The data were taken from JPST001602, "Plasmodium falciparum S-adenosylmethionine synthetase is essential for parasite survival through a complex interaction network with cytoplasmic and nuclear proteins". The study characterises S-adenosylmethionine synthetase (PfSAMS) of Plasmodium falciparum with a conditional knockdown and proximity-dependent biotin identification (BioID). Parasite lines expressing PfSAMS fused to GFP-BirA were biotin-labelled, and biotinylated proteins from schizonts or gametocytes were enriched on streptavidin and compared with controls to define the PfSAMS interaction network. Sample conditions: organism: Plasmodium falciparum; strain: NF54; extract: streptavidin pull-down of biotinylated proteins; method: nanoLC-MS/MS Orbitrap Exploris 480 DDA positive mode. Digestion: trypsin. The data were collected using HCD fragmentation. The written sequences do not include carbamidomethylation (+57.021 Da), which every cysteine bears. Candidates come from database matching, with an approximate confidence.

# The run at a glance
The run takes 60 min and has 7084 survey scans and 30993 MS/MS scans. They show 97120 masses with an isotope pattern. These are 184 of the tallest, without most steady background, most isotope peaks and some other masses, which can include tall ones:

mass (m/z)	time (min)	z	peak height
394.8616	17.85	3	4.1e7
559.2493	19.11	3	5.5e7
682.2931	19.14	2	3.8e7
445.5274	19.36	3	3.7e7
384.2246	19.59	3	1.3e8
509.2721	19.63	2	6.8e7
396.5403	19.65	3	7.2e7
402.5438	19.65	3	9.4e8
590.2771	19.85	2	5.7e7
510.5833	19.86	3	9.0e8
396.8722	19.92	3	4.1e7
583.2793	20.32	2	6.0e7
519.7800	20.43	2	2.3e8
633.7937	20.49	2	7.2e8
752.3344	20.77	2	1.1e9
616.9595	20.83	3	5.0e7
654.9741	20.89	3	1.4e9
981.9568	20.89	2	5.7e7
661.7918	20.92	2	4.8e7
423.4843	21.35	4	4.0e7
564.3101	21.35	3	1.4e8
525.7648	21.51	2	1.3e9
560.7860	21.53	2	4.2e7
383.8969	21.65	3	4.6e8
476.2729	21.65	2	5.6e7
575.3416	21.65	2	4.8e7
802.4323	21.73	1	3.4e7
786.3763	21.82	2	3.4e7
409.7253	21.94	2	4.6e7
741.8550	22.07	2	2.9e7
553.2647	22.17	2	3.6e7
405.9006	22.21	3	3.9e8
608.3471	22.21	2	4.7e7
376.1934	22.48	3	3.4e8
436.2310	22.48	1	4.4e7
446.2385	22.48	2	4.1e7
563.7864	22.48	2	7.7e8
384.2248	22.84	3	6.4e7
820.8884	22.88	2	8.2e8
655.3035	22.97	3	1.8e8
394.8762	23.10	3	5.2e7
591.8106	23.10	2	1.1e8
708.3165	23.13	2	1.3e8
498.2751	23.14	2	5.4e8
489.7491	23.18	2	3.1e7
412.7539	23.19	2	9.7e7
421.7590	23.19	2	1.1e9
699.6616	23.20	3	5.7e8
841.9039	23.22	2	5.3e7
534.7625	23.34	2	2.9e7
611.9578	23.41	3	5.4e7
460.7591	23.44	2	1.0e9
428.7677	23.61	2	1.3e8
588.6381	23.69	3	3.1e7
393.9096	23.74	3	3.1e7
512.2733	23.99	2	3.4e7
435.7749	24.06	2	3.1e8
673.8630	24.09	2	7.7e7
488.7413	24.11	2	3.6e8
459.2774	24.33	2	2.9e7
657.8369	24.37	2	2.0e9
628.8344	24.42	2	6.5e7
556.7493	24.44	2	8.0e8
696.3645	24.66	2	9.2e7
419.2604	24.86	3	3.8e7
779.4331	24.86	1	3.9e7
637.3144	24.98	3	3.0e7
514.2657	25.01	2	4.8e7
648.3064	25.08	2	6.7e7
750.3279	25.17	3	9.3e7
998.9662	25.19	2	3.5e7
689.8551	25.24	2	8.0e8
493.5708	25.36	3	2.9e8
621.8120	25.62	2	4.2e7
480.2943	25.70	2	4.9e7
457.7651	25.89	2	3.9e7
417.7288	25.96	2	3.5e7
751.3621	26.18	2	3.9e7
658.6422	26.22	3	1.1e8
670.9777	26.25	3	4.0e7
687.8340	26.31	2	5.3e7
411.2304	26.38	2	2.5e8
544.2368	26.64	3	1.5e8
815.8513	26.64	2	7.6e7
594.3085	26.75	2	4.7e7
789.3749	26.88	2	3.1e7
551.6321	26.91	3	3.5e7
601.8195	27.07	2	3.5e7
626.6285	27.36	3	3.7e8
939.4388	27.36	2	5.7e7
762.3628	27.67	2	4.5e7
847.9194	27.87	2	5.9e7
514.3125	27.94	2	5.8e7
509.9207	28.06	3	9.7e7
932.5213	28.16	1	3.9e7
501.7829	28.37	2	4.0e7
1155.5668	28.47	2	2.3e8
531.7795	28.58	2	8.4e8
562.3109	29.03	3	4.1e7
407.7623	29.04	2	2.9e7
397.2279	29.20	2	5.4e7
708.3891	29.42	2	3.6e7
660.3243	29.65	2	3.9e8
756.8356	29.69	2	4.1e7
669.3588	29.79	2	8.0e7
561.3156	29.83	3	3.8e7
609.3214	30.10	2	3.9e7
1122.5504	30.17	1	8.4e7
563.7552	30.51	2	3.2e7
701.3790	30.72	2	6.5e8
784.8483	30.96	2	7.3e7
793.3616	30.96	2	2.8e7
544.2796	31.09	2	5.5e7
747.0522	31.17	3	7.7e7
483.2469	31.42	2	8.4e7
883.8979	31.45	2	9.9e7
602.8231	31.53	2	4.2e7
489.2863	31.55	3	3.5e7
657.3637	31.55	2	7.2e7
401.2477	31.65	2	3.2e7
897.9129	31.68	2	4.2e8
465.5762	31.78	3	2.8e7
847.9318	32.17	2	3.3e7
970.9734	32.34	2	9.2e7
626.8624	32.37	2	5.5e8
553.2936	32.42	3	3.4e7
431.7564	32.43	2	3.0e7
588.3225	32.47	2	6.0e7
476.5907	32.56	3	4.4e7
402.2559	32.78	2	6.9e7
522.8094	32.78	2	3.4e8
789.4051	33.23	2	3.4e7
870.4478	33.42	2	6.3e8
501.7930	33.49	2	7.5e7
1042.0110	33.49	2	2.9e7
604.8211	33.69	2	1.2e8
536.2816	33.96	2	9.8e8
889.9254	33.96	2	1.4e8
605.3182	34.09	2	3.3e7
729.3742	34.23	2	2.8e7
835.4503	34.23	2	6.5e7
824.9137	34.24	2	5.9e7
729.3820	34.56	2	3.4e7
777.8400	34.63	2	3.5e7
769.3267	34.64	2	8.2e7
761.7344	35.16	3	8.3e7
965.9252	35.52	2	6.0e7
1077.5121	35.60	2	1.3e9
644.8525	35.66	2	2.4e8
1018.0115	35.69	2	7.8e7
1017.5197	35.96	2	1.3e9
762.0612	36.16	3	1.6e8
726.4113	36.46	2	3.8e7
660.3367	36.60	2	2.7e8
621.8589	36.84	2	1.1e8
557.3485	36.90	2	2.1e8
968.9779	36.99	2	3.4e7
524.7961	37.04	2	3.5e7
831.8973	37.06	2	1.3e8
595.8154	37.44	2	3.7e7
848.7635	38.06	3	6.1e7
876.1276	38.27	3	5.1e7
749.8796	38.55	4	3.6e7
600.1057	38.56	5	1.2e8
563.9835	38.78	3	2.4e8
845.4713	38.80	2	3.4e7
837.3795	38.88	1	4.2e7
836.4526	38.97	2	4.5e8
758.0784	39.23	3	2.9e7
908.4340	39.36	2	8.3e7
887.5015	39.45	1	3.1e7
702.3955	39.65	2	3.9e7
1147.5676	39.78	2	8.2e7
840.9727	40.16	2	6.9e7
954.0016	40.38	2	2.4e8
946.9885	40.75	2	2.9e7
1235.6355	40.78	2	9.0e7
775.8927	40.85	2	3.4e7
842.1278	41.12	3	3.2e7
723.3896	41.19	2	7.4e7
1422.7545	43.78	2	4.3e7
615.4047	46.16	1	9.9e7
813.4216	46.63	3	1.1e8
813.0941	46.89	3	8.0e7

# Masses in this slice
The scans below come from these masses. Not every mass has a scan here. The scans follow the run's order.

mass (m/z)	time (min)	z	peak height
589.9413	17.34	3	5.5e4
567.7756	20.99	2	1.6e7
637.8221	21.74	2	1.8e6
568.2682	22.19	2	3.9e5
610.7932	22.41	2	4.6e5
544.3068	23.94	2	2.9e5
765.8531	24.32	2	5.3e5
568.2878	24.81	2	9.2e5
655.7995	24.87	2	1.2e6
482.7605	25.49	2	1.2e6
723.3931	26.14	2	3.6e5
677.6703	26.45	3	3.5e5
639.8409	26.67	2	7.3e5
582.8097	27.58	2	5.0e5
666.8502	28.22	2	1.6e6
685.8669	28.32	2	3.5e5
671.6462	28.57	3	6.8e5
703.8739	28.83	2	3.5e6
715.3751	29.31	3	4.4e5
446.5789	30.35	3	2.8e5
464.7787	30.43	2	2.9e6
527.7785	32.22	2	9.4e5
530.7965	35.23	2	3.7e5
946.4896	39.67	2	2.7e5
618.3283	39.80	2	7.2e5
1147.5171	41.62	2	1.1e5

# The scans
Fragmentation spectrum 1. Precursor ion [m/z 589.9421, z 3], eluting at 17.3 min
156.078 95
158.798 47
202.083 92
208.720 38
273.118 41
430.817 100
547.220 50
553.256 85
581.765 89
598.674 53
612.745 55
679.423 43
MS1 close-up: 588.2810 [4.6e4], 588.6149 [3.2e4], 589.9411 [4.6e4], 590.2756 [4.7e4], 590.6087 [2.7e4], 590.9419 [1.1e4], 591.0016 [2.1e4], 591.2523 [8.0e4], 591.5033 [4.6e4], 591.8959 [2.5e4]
Matches:
1. NSAAYVGPSNNEHAISH, 90%
Ions assigned: 156.078 is y1 | 202.083 is b2 | 273.118 is b3 | 553.256 is y10(2+) | 581.765 is y11(2+)

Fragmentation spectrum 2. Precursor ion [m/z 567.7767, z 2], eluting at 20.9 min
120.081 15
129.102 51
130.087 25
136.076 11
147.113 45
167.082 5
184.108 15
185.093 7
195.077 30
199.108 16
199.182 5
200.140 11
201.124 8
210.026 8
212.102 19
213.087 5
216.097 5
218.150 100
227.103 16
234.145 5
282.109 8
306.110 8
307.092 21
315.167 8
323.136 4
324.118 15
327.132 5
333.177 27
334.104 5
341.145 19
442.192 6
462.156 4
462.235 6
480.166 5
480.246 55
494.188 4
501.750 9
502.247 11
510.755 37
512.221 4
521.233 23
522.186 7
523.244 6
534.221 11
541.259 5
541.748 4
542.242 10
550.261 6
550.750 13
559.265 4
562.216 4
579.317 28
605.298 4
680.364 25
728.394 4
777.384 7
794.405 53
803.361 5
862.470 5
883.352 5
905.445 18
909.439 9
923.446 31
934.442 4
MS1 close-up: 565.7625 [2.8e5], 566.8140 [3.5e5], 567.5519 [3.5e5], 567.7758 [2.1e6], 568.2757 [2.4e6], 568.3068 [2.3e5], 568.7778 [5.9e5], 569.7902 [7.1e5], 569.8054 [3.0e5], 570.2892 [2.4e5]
Matches:
1. NPENTVFDAK, 99%
Ions assigned: 120.081 is imm(F) | 129.102 is y1-18 | 130.087 is y1-17 | 147.113 is y1 | 184.108 is a2 | 195.077 is b2-17 | 199.108 is internal PE-28 | 200.140 is y2-18 | 201.124 is y2-17 | 212.102 is b2 | 216.097 is internal NT | 218.150 is y2 | 227.103 is internal PE | 315.167 is y3-18 | 323.136 is b3-18 | 324.118 is b3-17 | 333.177 is y3 | 341.145 is b3 | 442.192 is internal PENT | 462.235 is y4-18 | 480.246 is y4 | 501.750 is y9-18(2+) | 502.247 is y9-17(2+) | 510.755 is y9(2+) | 541.259 is internal PENTV | 559.265 is p-17(2+) | 579.317 is y5 | 680.364 is y6 | 777.384 is y7-17 | 794.405 is y7 | 905.445 is y8-18 | 923.446 is y8

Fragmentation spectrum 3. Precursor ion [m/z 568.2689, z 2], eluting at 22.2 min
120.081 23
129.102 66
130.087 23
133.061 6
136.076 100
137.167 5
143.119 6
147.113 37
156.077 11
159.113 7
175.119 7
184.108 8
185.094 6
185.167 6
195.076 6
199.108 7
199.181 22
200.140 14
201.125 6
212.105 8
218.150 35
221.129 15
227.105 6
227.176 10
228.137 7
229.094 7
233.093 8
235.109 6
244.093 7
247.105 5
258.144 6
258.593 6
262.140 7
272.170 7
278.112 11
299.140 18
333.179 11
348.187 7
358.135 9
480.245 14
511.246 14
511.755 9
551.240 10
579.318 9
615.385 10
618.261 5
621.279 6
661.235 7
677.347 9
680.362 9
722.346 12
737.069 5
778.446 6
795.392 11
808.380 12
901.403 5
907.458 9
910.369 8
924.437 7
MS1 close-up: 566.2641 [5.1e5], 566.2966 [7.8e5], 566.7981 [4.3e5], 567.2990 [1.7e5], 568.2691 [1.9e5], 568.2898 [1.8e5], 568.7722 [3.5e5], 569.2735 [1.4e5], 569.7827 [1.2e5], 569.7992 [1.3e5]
Relative to scan 2, this peptide measures about 0.98 Da heavier. Recurring here: scan 2's b2, y1, y2, y3, y4, y5 and y6. Shifted by that mass, divided by the ion's charge: scan 2's y7 to 795.392, y8 to 924.437, y9(2+) to 511.246.
Matches:
1. NPEN(deam)TVFDAK, 99%
Ions assigned: 120.081 is imm(F) | 129.102 is y1-18 | 130.087 is y1-17 | 147.113 is y1 | 184.108 is a2 | 195.076 is b2-17 | 200.140 is y2-18 | 201.125 is y2-17 | 212.105 is b2 | 218.150 is y2 | 333.179 is y3 | 480.245 is y4 | 511.246 is y9(2+) | 579.318 is y5 | 680.362 is y6 | 795.392 is y7 | 924.437 is y8

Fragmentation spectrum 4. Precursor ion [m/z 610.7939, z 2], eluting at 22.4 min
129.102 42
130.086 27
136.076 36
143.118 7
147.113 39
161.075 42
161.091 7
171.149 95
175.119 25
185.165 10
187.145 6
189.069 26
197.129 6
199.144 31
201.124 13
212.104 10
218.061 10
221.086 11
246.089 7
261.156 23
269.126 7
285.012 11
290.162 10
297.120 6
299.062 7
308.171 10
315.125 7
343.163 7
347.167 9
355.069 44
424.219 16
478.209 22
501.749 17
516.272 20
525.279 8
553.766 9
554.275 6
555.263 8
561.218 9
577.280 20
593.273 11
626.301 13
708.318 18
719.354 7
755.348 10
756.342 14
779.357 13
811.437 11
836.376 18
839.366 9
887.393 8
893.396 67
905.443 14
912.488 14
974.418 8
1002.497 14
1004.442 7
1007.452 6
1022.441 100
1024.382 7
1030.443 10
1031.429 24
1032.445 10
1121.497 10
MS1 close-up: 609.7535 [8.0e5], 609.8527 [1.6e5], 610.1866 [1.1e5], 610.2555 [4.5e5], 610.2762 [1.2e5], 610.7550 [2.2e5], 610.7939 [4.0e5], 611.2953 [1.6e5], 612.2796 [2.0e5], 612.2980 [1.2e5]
Matches:
1. VVEGGAMVMGDR, 99%
Ions assigned: 161.075 is internal MG-28 | 171.149 is a2 | 175.119 is y1 | 189.069 is internal MG | 199.144 is b2 | 343.163 is internal VEGG | 347.167 is y3 | 424.219 is b5-18 | 478.209 is y4 | 577.280 is y5 | 626.301 is b7-18 | 708.318 is y6 | 779.357 is y7 | 836.376 is y8 | 893.396 is y9 | 1022.441 is y10

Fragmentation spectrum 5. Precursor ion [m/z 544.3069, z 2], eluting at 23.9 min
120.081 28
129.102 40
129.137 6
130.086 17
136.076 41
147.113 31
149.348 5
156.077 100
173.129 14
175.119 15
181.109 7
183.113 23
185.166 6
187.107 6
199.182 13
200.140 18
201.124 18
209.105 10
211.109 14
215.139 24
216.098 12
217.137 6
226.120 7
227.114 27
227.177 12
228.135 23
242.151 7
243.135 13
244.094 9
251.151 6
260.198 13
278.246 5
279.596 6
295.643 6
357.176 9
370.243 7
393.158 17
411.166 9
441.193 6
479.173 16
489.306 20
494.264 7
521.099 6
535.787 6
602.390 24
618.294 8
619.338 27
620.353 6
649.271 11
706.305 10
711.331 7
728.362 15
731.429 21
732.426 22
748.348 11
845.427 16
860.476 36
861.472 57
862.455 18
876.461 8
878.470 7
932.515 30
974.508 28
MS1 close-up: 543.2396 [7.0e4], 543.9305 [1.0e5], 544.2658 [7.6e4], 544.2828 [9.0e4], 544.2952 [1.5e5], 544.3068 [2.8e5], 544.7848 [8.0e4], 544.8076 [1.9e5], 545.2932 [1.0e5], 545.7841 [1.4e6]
Matches:
1. LNEELTQLK, 99%
Ions assigned: 129.102 is y1-18 | 130.086 is y1-17 | 147.113 is y1 | 200.140 is a2 | 211.109 is b2-17 | 228.135 is b2 | 260.198 is y2 | 357.176 is b3 | 370.243 is y3-18 | 489.306 is y4 | 535.787 is p-17(2+) | 602.390 is y5 | 731.429 is y6 | 860.476 is y7

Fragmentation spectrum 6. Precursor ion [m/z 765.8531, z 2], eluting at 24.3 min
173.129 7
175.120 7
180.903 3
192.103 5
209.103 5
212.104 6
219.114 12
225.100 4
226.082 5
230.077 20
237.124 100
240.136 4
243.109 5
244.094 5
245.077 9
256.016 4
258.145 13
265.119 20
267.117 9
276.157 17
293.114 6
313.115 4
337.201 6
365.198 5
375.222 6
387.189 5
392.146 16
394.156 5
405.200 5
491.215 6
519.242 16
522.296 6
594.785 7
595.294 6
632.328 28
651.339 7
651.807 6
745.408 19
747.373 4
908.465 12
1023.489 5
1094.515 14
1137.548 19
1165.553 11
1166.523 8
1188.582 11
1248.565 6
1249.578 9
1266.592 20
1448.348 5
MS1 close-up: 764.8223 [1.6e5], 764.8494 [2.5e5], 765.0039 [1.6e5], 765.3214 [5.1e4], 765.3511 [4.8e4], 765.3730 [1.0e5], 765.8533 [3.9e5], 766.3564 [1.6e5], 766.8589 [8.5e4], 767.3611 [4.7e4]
Matches:
1. TYENDYILNEEK, 99%
Ions assigned: 226.082 is internal EN-18 | 230.077 is internal ND | 237.124 is a2 | 244.094 is internal EN | 258.145 is y2-18 | 265.119 is b2 | 276.157 is y2 | 293.114 is internal YE | 387.189 is y3-18 | 405.200 is y3 | 519.242 is y4 | 632.328 is y5 | 745.408 is y6 | 1137.548 is y9 | 1266.592 is y10

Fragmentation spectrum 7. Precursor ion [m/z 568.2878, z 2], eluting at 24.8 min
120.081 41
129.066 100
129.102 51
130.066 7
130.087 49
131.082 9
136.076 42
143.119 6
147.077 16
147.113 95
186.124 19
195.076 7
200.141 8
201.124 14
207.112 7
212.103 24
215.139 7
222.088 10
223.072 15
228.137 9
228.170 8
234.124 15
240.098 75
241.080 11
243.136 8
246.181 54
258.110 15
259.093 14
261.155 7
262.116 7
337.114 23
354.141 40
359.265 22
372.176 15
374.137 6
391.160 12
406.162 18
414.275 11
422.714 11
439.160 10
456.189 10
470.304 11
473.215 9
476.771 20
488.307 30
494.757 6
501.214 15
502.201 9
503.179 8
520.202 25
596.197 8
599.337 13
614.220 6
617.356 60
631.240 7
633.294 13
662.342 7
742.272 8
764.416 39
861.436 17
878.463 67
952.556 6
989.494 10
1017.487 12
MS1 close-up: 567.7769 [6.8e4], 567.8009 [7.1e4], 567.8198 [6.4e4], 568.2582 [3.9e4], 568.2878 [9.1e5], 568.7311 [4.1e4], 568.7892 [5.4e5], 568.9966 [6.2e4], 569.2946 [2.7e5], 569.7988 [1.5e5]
Matches:
1. EQNFEEIVK, 99%
Ions assigned: 120.081 is imm(F) | 129.102 is y1-18 | 130.087 is y1-17 | 147.113 is y1 | 215.139 is internal EI-28 | 228.170 is y2-18 | 234.124 is internal NF-28 | 240.098 is b2-18 | 241.080 is b2-17 | 243.136 is internal EI | 246.181 is y2 | 258.110 is b2 | 259.093 is internal EE | 262.116 is internal NF | 354.141 is b3-18 | 359.265 is y3 | 372.176 is internal EEI | 391.160 is internal NFE | 406.162 is internal FEE | 470.304 is y4-18 | 488.307 is y4 | 494.757 is y8-18(2+) | 501.214 is b4-18 | 520.202 is internal NFEE | 599.337 is y5-18 | 617.356 is y5 | 631.240 is b5-17 | 764.416 is y6 | 861.436 is y7-17 | 878.463 is y7 | 989.494 is y8-17

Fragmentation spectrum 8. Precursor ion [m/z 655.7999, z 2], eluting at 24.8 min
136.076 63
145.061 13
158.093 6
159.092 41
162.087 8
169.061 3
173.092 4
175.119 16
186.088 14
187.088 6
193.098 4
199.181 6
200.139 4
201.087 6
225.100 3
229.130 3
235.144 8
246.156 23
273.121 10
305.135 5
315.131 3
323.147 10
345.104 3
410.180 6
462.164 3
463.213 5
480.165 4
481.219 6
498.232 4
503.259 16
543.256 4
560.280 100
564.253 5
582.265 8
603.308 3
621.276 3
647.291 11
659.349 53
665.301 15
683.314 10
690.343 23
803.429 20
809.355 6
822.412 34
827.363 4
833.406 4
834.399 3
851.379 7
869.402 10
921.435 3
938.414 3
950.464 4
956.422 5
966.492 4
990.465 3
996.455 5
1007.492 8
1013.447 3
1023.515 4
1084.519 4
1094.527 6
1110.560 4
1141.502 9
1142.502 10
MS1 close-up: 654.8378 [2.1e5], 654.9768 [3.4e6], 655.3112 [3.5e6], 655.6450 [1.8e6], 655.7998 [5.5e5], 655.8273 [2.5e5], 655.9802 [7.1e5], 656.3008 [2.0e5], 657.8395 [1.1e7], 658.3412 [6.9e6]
Matches:
1. DGDGYISADELR, 99%
Ions assigned: 136.076 is imm(Y) | 145.061 is a2 | 158.093 is y1-17 | 175.119 is y1 | 345.104 is b4 | 503.259 is y9-18(2+) | 603.308 is y5 | 647.291 is p-17(2+) | 690.343 is y6 | 803.429 is y7 | 966.492 is y8 | 1023.515 is y9
Another precursor seems to contribute: NAHSATTWSGQYVGGAEAR [z=3] - 186.088 is b2 | 246.156 is y2 | 323.147 is b3 | 410.180 is b4 | 481.219 is b5 | 560.280 is y6 | 582.265 is b6 | 659.349 is y7 | 683.314 is b7 | 822.412 is y8 | 956.422 is b9 | 1007.492 is y10 | 1013.447 is b10 | 1094.527 is y11 | 1141.502 is b11

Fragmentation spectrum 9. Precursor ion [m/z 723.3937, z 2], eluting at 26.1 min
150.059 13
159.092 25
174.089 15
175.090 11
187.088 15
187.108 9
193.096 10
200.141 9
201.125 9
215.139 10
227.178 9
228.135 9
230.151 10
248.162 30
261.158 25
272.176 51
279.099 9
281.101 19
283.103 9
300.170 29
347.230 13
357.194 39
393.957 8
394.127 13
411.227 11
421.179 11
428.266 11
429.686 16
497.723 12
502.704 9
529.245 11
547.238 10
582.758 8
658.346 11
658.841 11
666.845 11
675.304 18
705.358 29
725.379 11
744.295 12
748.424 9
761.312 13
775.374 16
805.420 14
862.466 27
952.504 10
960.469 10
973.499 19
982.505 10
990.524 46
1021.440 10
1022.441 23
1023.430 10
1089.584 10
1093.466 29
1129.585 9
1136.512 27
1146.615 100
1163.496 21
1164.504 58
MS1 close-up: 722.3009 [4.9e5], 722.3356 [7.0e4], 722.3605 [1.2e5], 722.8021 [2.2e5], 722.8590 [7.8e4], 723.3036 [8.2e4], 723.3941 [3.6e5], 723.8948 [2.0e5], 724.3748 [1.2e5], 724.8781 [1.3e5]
Matches:
1. IWGVQNNTSVVTK, 99%
Ions assigned: 159.092 is imm(W) | 187.108 is internal SV | 200.141 is internal VQ-28 | 201.125 is internal VT | 228.135 is internal VQ | 230.151 is y2-18 | 248.162 is y2 | 272.176 is a2 | 300.170 is b2 | 347.230 is y3 | 357.194 is b3 | 666.845 is y12(2+) | 748.424 is y7 | 862.466 is y8 | 973.499 is y9-17 | 990.524 is y9 | 1089.584 is y10 | 1129.585 is y11-17 | 1146.615 is y11

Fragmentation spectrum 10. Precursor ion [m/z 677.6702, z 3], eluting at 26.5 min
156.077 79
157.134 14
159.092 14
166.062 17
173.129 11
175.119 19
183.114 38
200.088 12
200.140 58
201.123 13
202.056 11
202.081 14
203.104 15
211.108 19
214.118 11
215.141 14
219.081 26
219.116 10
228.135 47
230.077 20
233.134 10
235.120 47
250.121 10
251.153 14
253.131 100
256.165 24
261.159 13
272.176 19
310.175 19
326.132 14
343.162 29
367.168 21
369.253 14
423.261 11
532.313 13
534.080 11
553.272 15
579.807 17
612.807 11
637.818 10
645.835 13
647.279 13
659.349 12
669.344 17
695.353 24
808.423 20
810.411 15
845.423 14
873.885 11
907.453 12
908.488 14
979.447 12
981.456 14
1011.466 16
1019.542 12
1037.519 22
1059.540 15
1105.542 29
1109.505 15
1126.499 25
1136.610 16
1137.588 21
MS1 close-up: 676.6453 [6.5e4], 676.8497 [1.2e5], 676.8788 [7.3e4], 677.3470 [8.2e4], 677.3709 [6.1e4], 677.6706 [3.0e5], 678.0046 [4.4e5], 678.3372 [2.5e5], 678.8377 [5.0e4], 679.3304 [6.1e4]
Matches:
1. LNDSSENLVNHINTINPH, 99%
Ions assigned: 156.077 is y1 | 200.140 is a2 | 211.108 is b2-17 | 228.135 is b2 | 235.120 is y2-18 | 253.131 is y2 | 326.132 is b3-17 | 343.162 is b3 | 367.168 is y3 | 579.807 is y10(2+) | 695.353 is y6 | 808.423 is y7 | 1059.540 is y9

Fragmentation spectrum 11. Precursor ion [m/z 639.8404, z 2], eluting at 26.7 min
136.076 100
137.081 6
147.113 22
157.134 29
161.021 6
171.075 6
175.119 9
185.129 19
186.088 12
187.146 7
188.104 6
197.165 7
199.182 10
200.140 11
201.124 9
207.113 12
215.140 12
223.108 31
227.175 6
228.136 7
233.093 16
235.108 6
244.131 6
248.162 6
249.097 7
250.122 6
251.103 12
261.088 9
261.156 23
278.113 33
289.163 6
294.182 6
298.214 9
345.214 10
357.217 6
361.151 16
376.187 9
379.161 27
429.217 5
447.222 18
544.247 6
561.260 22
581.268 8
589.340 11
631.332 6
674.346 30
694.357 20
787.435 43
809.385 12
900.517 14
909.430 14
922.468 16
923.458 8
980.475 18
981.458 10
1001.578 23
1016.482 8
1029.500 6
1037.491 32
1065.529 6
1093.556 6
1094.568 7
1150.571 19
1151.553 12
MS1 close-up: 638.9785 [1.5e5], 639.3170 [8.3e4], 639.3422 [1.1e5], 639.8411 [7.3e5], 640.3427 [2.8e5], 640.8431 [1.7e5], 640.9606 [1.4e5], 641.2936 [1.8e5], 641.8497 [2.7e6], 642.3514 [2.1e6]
Matches:
1. YNTLLLNADNK, 99%
Ions assigned: 136.076 is imm(Y) | 137.081 is imm(Y) 13C | 147.113 is y1 | 186.088 is internal NA | 187.146 is internal TL-28 | 199.182 is internal LL-28 | 200.140 is internal LN-28 | 215.140 is internal TL | 227.175 is internal LL | 228.136 is internal LN | 244.131 is y2-17 | 250.122 is a2 | 261.088 is b2-17 | 261.156 is y2 | 278.113 is b2 | 361.151 is b3-18 | 376.187 is y3 | 379.161 is b3 | 429.217 is y4-18 | 447.222 is y4 | 544.247 is y5-17 | 561.260 is y5 | 631.332 is p-17(2+) | 674.346 is y6 | 787.435 is y7 | 900.517 is y8 | 1001.578 is y9

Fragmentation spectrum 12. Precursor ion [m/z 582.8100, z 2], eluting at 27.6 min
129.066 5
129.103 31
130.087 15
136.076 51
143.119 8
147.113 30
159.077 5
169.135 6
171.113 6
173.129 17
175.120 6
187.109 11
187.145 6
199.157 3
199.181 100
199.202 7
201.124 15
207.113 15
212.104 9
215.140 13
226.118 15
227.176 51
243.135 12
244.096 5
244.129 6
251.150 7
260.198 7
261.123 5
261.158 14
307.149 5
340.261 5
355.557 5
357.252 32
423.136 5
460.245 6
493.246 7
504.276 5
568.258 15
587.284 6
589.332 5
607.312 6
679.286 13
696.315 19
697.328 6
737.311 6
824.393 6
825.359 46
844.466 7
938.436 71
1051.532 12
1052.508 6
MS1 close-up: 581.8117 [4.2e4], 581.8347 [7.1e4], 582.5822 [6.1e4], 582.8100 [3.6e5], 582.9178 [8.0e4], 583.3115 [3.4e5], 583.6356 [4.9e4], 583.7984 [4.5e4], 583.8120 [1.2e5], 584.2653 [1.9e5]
Matches:
1. LLIEQCFNK, 99%
Ions assigned: 129.103 is y1-18 | 130.087 is y1-17 | 147.113 is y1 | 199.181 is a2 | 215.140 is internal IE-28 | 227.176 is b2 | 243.135 is internal IE | 244.129 is y2-17 | 261.158 is y2 | 340.261 is b3 | 568.258 is y4 | 679.286 is y5-17 | 696.315 is y5 | 825.359 is y6 | 938.436 is y7 | 1051.532 is y8

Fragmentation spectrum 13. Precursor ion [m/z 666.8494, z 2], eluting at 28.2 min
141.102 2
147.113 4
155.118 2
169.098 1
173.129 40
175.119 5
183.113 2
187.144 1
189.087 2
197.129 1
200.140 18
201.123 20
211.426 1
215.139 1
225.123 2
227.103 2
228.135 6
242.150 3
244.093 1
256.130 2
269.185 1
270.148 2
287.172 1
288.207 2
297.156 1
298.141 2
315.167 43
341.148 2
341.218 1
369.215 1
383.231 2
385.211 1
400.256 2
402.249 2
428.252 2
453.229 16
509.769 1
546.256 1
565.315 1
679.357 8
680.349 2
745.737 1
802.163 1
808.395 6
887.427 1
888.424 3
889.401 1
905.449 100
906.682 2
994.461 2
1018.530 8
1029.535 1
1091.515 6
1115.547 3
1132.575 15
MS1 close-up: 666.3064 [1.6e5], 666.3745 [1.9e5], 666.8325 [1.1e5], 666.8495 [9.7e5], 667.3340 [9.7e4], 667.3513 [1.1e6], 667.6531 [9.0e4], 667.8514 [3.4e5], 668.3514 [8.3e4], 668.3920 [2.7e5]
Matches:
1. SINLPENYNLR, 99%
Ions assigned: 173.129 is a2 | 175.119 is y1 | 183.113 is b2-18 | 200.140 is internal IN-28 | 201.123 is b2 | 227.103 is internal PE | 228.135 is internal IN | 244.093 is internal EN | 287.172 is a3 | 288.207 is y2 | 297.156 is b3-18 | 298.141 is b3-17 | 315.167 is b3 | 341.148 is internal PEN | 341.218 is internal INL | 400.256 is a4 | 402.249 is y3 | 428.252 is b4 | 453.229 is y7(2+) | 509.769 is y8(2+) | 565.315 is y4 | 679.357 is y5 | 808.395 is y6 | 888.424 is y7-17 | 905.449 is y7 | 1018.530 is y8 | 1115.547 is y9-17 | 1132.575 is y9

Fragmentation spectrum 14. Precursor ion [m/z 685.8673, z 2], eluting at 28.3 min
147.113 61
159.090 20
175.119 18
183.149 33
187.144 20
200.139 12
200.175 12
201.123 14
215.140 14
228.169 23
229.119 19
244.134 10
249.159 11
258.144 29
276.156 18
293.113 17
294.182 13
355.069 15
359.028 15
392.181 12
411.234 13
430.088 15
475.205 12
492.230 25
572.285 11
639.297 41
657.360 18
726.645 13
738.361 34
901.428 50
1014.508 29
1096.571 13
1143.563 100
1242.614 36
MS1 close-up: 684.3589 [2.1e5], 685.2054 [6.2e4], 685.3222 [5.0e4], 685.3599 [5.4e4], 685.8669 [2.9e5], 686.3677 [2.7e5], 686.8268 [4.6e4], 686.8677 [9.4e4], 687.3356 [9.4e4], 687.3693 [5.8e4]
Matches:
1. KVELYVFSEEK, 99%
Ions assigned: 147.113 is y1 | 200.175 is a2 | 201.123 is internal VE-28 | 228.169 is b2 | 229.119 is internal VE | 258.144 is y2-18 | 276.156 is y2 | 475.205 is y4-17 | 492.230 is y4 | 572.285 is y9(2+) | 639.297 is y5 | 738.361 is y6 | 901.428 is y7 | 1014.508 is y8 | 1143.563 is y9 | 1242.614 is y10

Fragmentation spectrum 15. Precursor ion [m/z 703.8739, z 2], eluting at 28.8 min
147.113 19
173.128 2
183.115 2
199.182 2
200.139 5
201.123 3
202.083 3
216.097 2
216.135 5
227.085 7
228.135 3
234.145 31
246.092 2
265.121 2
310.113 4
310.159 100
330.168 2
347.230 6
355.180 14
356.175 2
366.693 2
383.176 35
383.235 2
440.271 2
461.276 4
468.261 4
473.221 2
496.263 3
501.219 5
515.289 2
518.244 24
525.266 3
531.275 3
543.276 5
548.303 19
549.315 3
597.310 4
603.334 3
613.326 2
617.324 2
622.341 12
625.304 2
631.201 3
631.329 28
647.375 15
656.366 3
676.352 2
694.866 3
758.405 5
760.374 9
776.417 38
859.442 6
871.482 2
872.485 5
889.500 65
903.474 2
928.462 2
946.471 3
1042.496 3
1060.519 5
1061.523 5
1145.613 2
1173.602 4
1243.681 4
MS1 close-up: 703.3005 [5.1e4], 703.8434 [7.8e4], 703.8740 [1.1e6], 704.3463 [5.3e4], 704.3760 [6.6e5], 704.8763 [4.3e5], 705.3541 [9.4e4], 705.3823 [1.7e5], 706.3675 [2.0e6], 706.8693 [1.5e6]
Matches:
1. YK(bio)IEVSNLSK, 90%
Ions assigned: 147.113 is y1 | 173.128 is internal LS-28 | 183.115 is internal LS-18 | 200.139 is internal NL-28 | 201.123 is internal LS | 202.083 is internal SN | 216.135 is y2-18 | 228.135 is internal NL | 234.145 is y2 | 347.230 is y3 | 461.276 is y4 | 501.219 is b2-17 | 518.244 is b2 | 531.275 is y5-17 | 548.303 is y5 | 597.310 is internal K(bio)IE | 603.334 is a3 | 622.341 is y9(2+) | 631.329 is b3 | 647.375 is y6 | 694.866 is p-18(2+) | 758.405 is y7-18 | 760.374 is b4 | 776.417 is y7 | 859.442 is b5 | 889.500 is y8 | 928.462 is b6-18 | 946.471 is b6 | 1060.519 is b7 | 1061.523 is b7 13C | 1145.613 is a8 | 1173.602 is b8 | 1243.681 is y9

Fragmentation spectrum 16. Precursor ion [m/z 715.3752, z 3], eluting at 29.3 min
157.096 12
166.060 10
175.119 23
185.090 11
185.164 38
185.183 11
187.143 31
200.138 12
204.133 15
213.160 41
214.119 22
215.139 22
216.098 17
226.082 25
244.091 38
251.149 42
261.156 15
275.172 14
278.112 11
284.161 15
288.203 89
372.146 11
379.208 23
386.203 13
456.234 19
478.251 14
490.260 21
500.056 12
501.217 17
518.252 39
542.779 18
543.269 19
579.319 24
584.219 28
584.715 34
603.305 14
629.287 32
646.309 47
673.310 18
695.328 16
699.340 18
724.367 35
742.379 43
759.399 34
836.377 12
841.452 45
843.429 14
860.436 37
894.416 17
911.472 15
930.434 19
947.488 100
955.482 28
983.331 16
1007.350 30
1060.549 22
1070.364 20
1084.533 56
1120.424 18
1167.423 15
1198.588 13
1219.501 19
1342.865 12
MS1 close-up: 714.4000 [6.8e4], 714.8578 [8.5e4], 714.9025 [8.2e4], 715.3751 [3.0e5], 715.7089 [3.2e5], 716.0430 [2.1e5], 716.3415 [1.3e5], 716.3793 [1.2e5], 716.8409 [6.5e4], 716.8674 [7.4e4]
Matches:
1. LHQLSYVNELSTLQNEQK, 99%
Ions assigned: 187.143 is internal TL-28 | 214.119 is internal VN | 215.139 is internal TL | 216.098 is internal NE-28 | 226.082 is internal NE-18 | 244.091 is internal NE | 251.149 is b2 | 275.172 is y2 | 372.146 is internal QNE | 379.208 is b3 | 386.203 is y3-18 | 478.251 is b8(2+) | 501.217 is y4-17 | 518.252 is y4 | 542.779 is b9(2+) | 579.319 is b5 | 629.287 is y5-17 | 646.309 is y5 | 724.367 is b6-18 | 742.379 is b6 | 759.399 is y6 | 841.452 is b7 | 843.429 is y7-17 | 860.436 is y7 | 930.434 is y8-17 | 947.488 is y8 | 955.482 is b8 | 1060.549 is y9 | 1084.533 is b9

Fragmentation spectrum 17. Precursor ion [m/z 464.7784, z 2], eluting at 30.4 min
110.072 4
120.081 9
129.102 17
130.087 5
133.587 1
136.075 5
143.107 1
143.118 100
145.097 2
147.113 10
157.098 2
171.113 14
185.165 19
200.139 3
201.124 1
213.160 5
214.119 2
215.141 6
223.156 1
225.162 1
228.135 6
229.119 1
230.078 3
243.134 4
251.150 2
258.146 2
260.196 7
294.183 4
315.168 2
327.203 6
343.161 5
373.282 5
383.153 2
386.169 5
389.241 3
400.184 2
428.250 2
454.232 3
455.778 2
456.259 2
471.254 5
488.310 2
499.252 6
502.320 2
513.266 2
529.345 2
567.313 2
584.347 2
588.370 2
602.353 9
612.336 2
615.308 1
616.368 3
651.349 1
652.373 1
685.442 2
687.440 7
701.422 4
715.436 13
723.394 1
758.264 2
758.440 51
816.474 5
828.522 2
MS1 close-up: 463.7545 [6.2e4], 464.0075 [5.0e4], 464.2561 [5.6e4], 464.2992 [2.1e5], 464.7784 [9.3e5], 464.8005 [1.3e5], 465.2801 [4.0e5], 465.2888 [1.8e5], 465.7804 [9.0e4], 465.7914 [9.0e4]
Matches:
1. GIGVNDLLK, 99%
Ions assigned: 129.102 is y1-18 | 130.087 is y1-17 | 143.118 is a2 | 147.113 is y1 | 157.098 is internal GV | 171.113 is b2 | 200.139 is a3 | 201.124 is internal DL-28 | 214.119 is internal VN | 228.135 is b3 | 229.119 is internal DL | 230.078 is internal ND | 260.196 is y2 | 327.203 is b4 | 343.161 is internal NDL | 373.282 is y3 | 386.169 is internal GVND | 455.778 is p-18(2+) | 456.259 is p-17(2+) | 488.310 is y4 | 584.347 is y5-18 | 602.353 is y5 | 651.349 is b7-18 | 701.422 is y6 | 758.440 is y7

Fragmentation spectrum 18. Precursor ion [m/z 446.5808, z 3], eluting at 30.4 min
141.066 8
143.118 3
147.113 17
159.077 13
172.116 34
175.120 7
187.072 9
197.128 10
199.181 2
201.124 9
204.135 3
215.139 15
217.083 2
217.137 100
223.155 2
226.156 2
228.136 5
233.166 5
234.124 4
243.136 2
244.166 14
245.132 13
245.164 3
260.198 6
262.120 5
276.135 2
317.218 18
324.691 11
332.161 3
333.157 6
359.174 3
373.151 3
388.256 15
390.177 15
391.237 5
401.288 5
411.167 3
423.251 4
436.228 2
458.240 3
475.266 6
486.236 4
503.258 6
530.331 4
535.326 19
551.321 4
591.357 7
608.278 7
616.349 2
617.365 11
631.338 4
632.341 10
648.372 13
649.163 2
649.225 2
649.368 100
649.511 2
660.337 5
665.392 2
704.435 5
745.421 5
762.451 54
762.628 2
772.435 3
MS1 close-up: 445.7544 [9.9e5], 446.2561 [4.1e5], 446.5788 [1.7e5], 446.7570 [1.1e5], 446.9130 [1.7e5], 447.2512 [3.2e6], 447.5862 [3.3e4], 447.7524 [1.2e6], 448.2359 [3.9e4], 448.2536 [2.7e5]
Matches:
1. HLNADGLSELIR, 90%
Ions assigned: 175.120 is y1 | 223.155 is a2 | 276.135 is b5(2+) | 401.288 is y3 | 436.228 is b4 | 530.331 is y4 | 608.278 is b6 | 617.365 is y5

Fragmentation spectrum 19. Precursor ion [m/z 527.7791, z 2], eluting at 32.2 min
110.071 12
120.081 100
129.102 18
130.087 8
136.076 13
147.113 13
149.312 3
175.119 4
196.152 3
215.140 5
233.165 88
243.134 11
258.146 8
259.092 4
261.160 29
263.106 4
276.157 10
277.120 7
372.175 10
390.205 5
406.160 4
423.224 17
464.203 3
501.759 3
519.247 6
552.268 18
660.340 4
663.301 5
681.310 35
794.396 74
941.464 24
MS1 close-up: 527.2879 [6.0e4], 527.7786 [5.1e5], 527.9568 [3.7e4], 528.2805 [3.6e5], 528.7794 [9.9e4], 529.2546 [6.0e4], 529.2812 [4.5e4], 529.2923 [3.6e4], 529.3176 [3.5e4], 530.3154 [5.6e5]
Matches:
1. LFIEEFEK, 99%
Ions assigned: 120.081 is imm(F) | 129.102 is y1-18 | 130.087 is y1-17 | 147.113 is y1 | 215.140 is internal IE-28 | 233.165 is a2 | 243.134 is internal IE | 258.146 is y2-18 | 259.092 is internal EE | 261.160 is b2 | 276.157 is y2 | 277.120 is internal EF | 372.175 is internal IEE | 390.205 is internal FIE | 406.160 is internal EEF | 423.224 is y3 | 519.247 is internal FIEE | 552.268 is y4 | 663.301 is y5-18 | 681.310 is y5 | 794.396 is y6 | 941.464 is y7

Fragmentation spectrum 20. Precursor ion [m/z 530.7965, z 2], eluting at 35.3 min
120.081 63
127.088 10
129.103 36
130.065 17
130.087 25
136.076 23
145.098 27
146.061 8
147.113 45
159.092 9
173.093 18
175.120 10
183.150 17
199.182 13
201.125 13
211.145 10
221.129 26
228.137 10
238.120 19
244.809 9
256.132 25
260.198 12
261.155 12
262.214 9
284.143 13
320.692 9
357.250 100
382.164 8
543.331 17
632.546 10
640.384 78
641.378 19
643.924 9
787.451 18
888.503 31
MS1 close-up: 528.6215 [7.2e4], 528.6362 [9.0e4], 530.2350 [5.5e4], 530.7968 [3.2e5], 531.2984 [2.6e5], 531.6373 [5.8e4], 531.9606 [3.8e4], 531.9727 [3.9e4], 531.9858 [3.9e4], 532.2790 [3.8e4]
Matches:
1. ATTFPWPIK, 99%
Ions assigned: 120.081 is imm(F) | 129.103 is y1-18 | 130.087 is y1-17 | 145.098 is a2 | 147.113 is y1 | 159.092 is imm(W) | 173.093 is b2 | 183.150 is internal PI-28 | 211.145 is internal PI | 256.132 is b3-18 | 260.198 is y2 | 284.143 is internal PW | 320.692 is y5(2+) | 357.250 is y3 | 543.331 is y4 | 640.384 is y5 | 787.451 is y6 | 888.503 is y7

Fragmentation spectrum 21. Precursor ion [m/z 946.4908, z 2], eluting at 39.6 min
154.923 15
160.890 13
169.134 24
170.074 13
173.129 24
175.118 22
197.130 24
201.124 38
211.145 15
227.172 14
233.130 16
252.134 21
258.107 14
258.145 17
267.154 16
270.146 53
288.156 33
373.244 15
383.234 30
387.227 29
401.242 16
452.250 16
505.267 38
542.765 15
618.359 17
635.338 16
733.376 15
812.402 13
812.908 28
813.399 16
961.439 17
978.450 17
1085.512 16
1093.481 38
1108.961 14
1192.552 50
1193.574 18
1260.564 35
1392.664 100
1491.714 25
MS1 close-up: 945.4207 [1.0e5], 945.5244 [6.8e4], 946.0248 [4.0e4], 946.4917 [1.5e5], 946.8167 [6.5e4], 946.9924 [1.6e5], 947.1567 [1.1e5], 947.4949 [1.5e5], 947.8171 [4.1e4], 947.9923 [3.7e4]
Matches:
1. ISSLVSLVDNMDITQEK, 99%
Ions assigned: 173.129 is a2 | 201.124 is b2 | 258.107 is internal QE | 258.145 is y2-18 | 270.146 is b3-18 | 288.156 is b3 | 373.244 is a4 | 383.234 is b4-18 | 387.227 is internal SSLV | 401.242 is b4 | 505.267 is y4 | 733.376 is y6 | 961.439 is y8-17 | 978.450 is y8 | 1093.481 is y9 | 1192.552 is y10 | 1392.664 is y12 | 1491.714 is y13

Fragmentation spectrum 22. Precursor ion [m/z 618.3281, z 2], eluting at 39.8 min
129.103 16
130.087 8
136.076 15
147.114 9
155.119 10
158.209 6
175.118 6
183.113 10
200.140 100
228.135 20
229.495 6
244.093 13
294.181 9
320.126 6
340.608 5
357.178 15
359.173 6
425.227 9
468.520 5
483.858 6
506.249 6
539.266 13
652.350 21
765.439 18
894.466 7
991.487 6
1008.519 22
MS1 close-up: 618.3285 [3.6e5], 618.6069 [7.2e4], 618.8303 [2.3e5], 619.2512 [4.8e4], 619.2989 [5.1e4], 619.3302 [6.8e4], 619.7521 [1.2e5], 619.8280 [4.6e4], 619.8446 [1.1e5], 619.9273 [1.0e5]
Matches:
1. NINEIINMFK, 99%
Ions assigned: 129.103 is y1-18 | 130.087 is y1-17 | 147.114 is y1 | 200.140 is a2 | 228.135 is b2 | 244.093 is internal NE | 294.181 is y2 | 357.178 is internal INE | 359.173 is internal INM | 425.227 is y3 | 539.266 is y4 | 652.350 is y5 | 765.439 is y6 | 894.466 is y7 | 991.487 is y8-17 | 1008.519 is y8

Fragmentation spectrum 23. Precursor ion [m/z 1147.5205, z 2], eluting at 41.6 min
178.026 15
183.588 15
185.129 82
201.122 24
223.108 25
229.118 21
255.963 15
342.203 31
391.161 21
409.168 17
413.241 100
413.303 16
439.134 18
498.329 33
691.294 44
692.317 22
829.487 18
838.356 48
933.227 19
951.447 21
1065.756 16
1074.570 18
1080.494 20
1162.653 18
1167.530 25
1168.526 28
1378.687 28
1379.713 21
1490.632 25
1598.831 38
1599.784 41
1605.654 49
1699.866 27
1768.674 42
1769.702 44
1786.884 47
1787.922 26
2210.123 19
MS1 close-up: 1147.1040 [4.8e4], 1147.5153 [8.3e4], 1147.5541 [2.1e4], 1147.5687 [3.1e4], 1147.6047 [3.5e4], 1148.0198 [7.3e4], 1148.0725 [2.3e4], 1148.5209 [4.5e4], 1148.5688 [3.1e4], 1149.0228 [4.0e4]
Matches:
1. ALIDIYDCYSELFNEDEGK, 99%
Ions assigned: 185.129 is b2 | 342.203 is internal LID | 391.161 is internal FNE | 413.241 is b4 | 439.134 is internal YDC | 691.294 is y6 | 838.356 is y7 | 951.447 is y8 | 1080.494 is y9 | 1167.530 is y10 | 1168.526 is y10 13C | 1490.632 is y12 | 1605.654 is y13 | 1768.674 is y14

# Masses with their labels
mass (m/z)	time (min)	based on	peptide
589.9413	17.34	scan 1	NSAAYVGPSNNEHAISH
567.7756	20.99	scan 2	NPENTVFDAK
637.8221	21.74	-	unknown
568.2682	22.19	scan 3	NPEN(deam)TVFDAK
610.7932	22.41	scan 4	VVEGGAMVMGDR
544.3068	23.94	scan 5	LNEELTQLK
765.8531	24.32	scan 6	TYENDYILNEEK
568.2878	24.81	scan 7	EQNFEEIVK
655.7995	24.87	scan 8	DGDGYISADELR
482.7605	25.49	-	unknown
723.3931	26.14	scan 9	IWGVQNNTSVVTK
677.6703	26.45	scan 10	LNDSSENLVNHINTINPH
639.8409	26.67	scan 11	YNTLLLNADNK
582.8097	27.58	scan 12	LLIEQCFNK
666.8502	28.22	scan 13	SINLPENYNLR
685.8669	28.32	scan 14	KVELYVFSEEK
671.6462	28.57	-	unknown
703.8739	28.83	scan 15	YK(bio)IEVSNLSK
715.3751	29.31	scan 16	LHQLSYVNELSTLQNEQK
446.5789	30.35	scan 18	HLNADGLSELIR
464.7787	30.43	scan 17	GIGVNDLLK
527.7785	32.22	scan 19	LFIEEFEK
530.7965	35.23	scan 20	ATTFPWPIK
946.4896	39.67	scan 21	ISSLVSLVDNMDITQEK
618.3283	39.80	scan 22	NINEIINMFK
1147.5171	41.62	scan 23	ALIDIYDCYSELFNEDEGK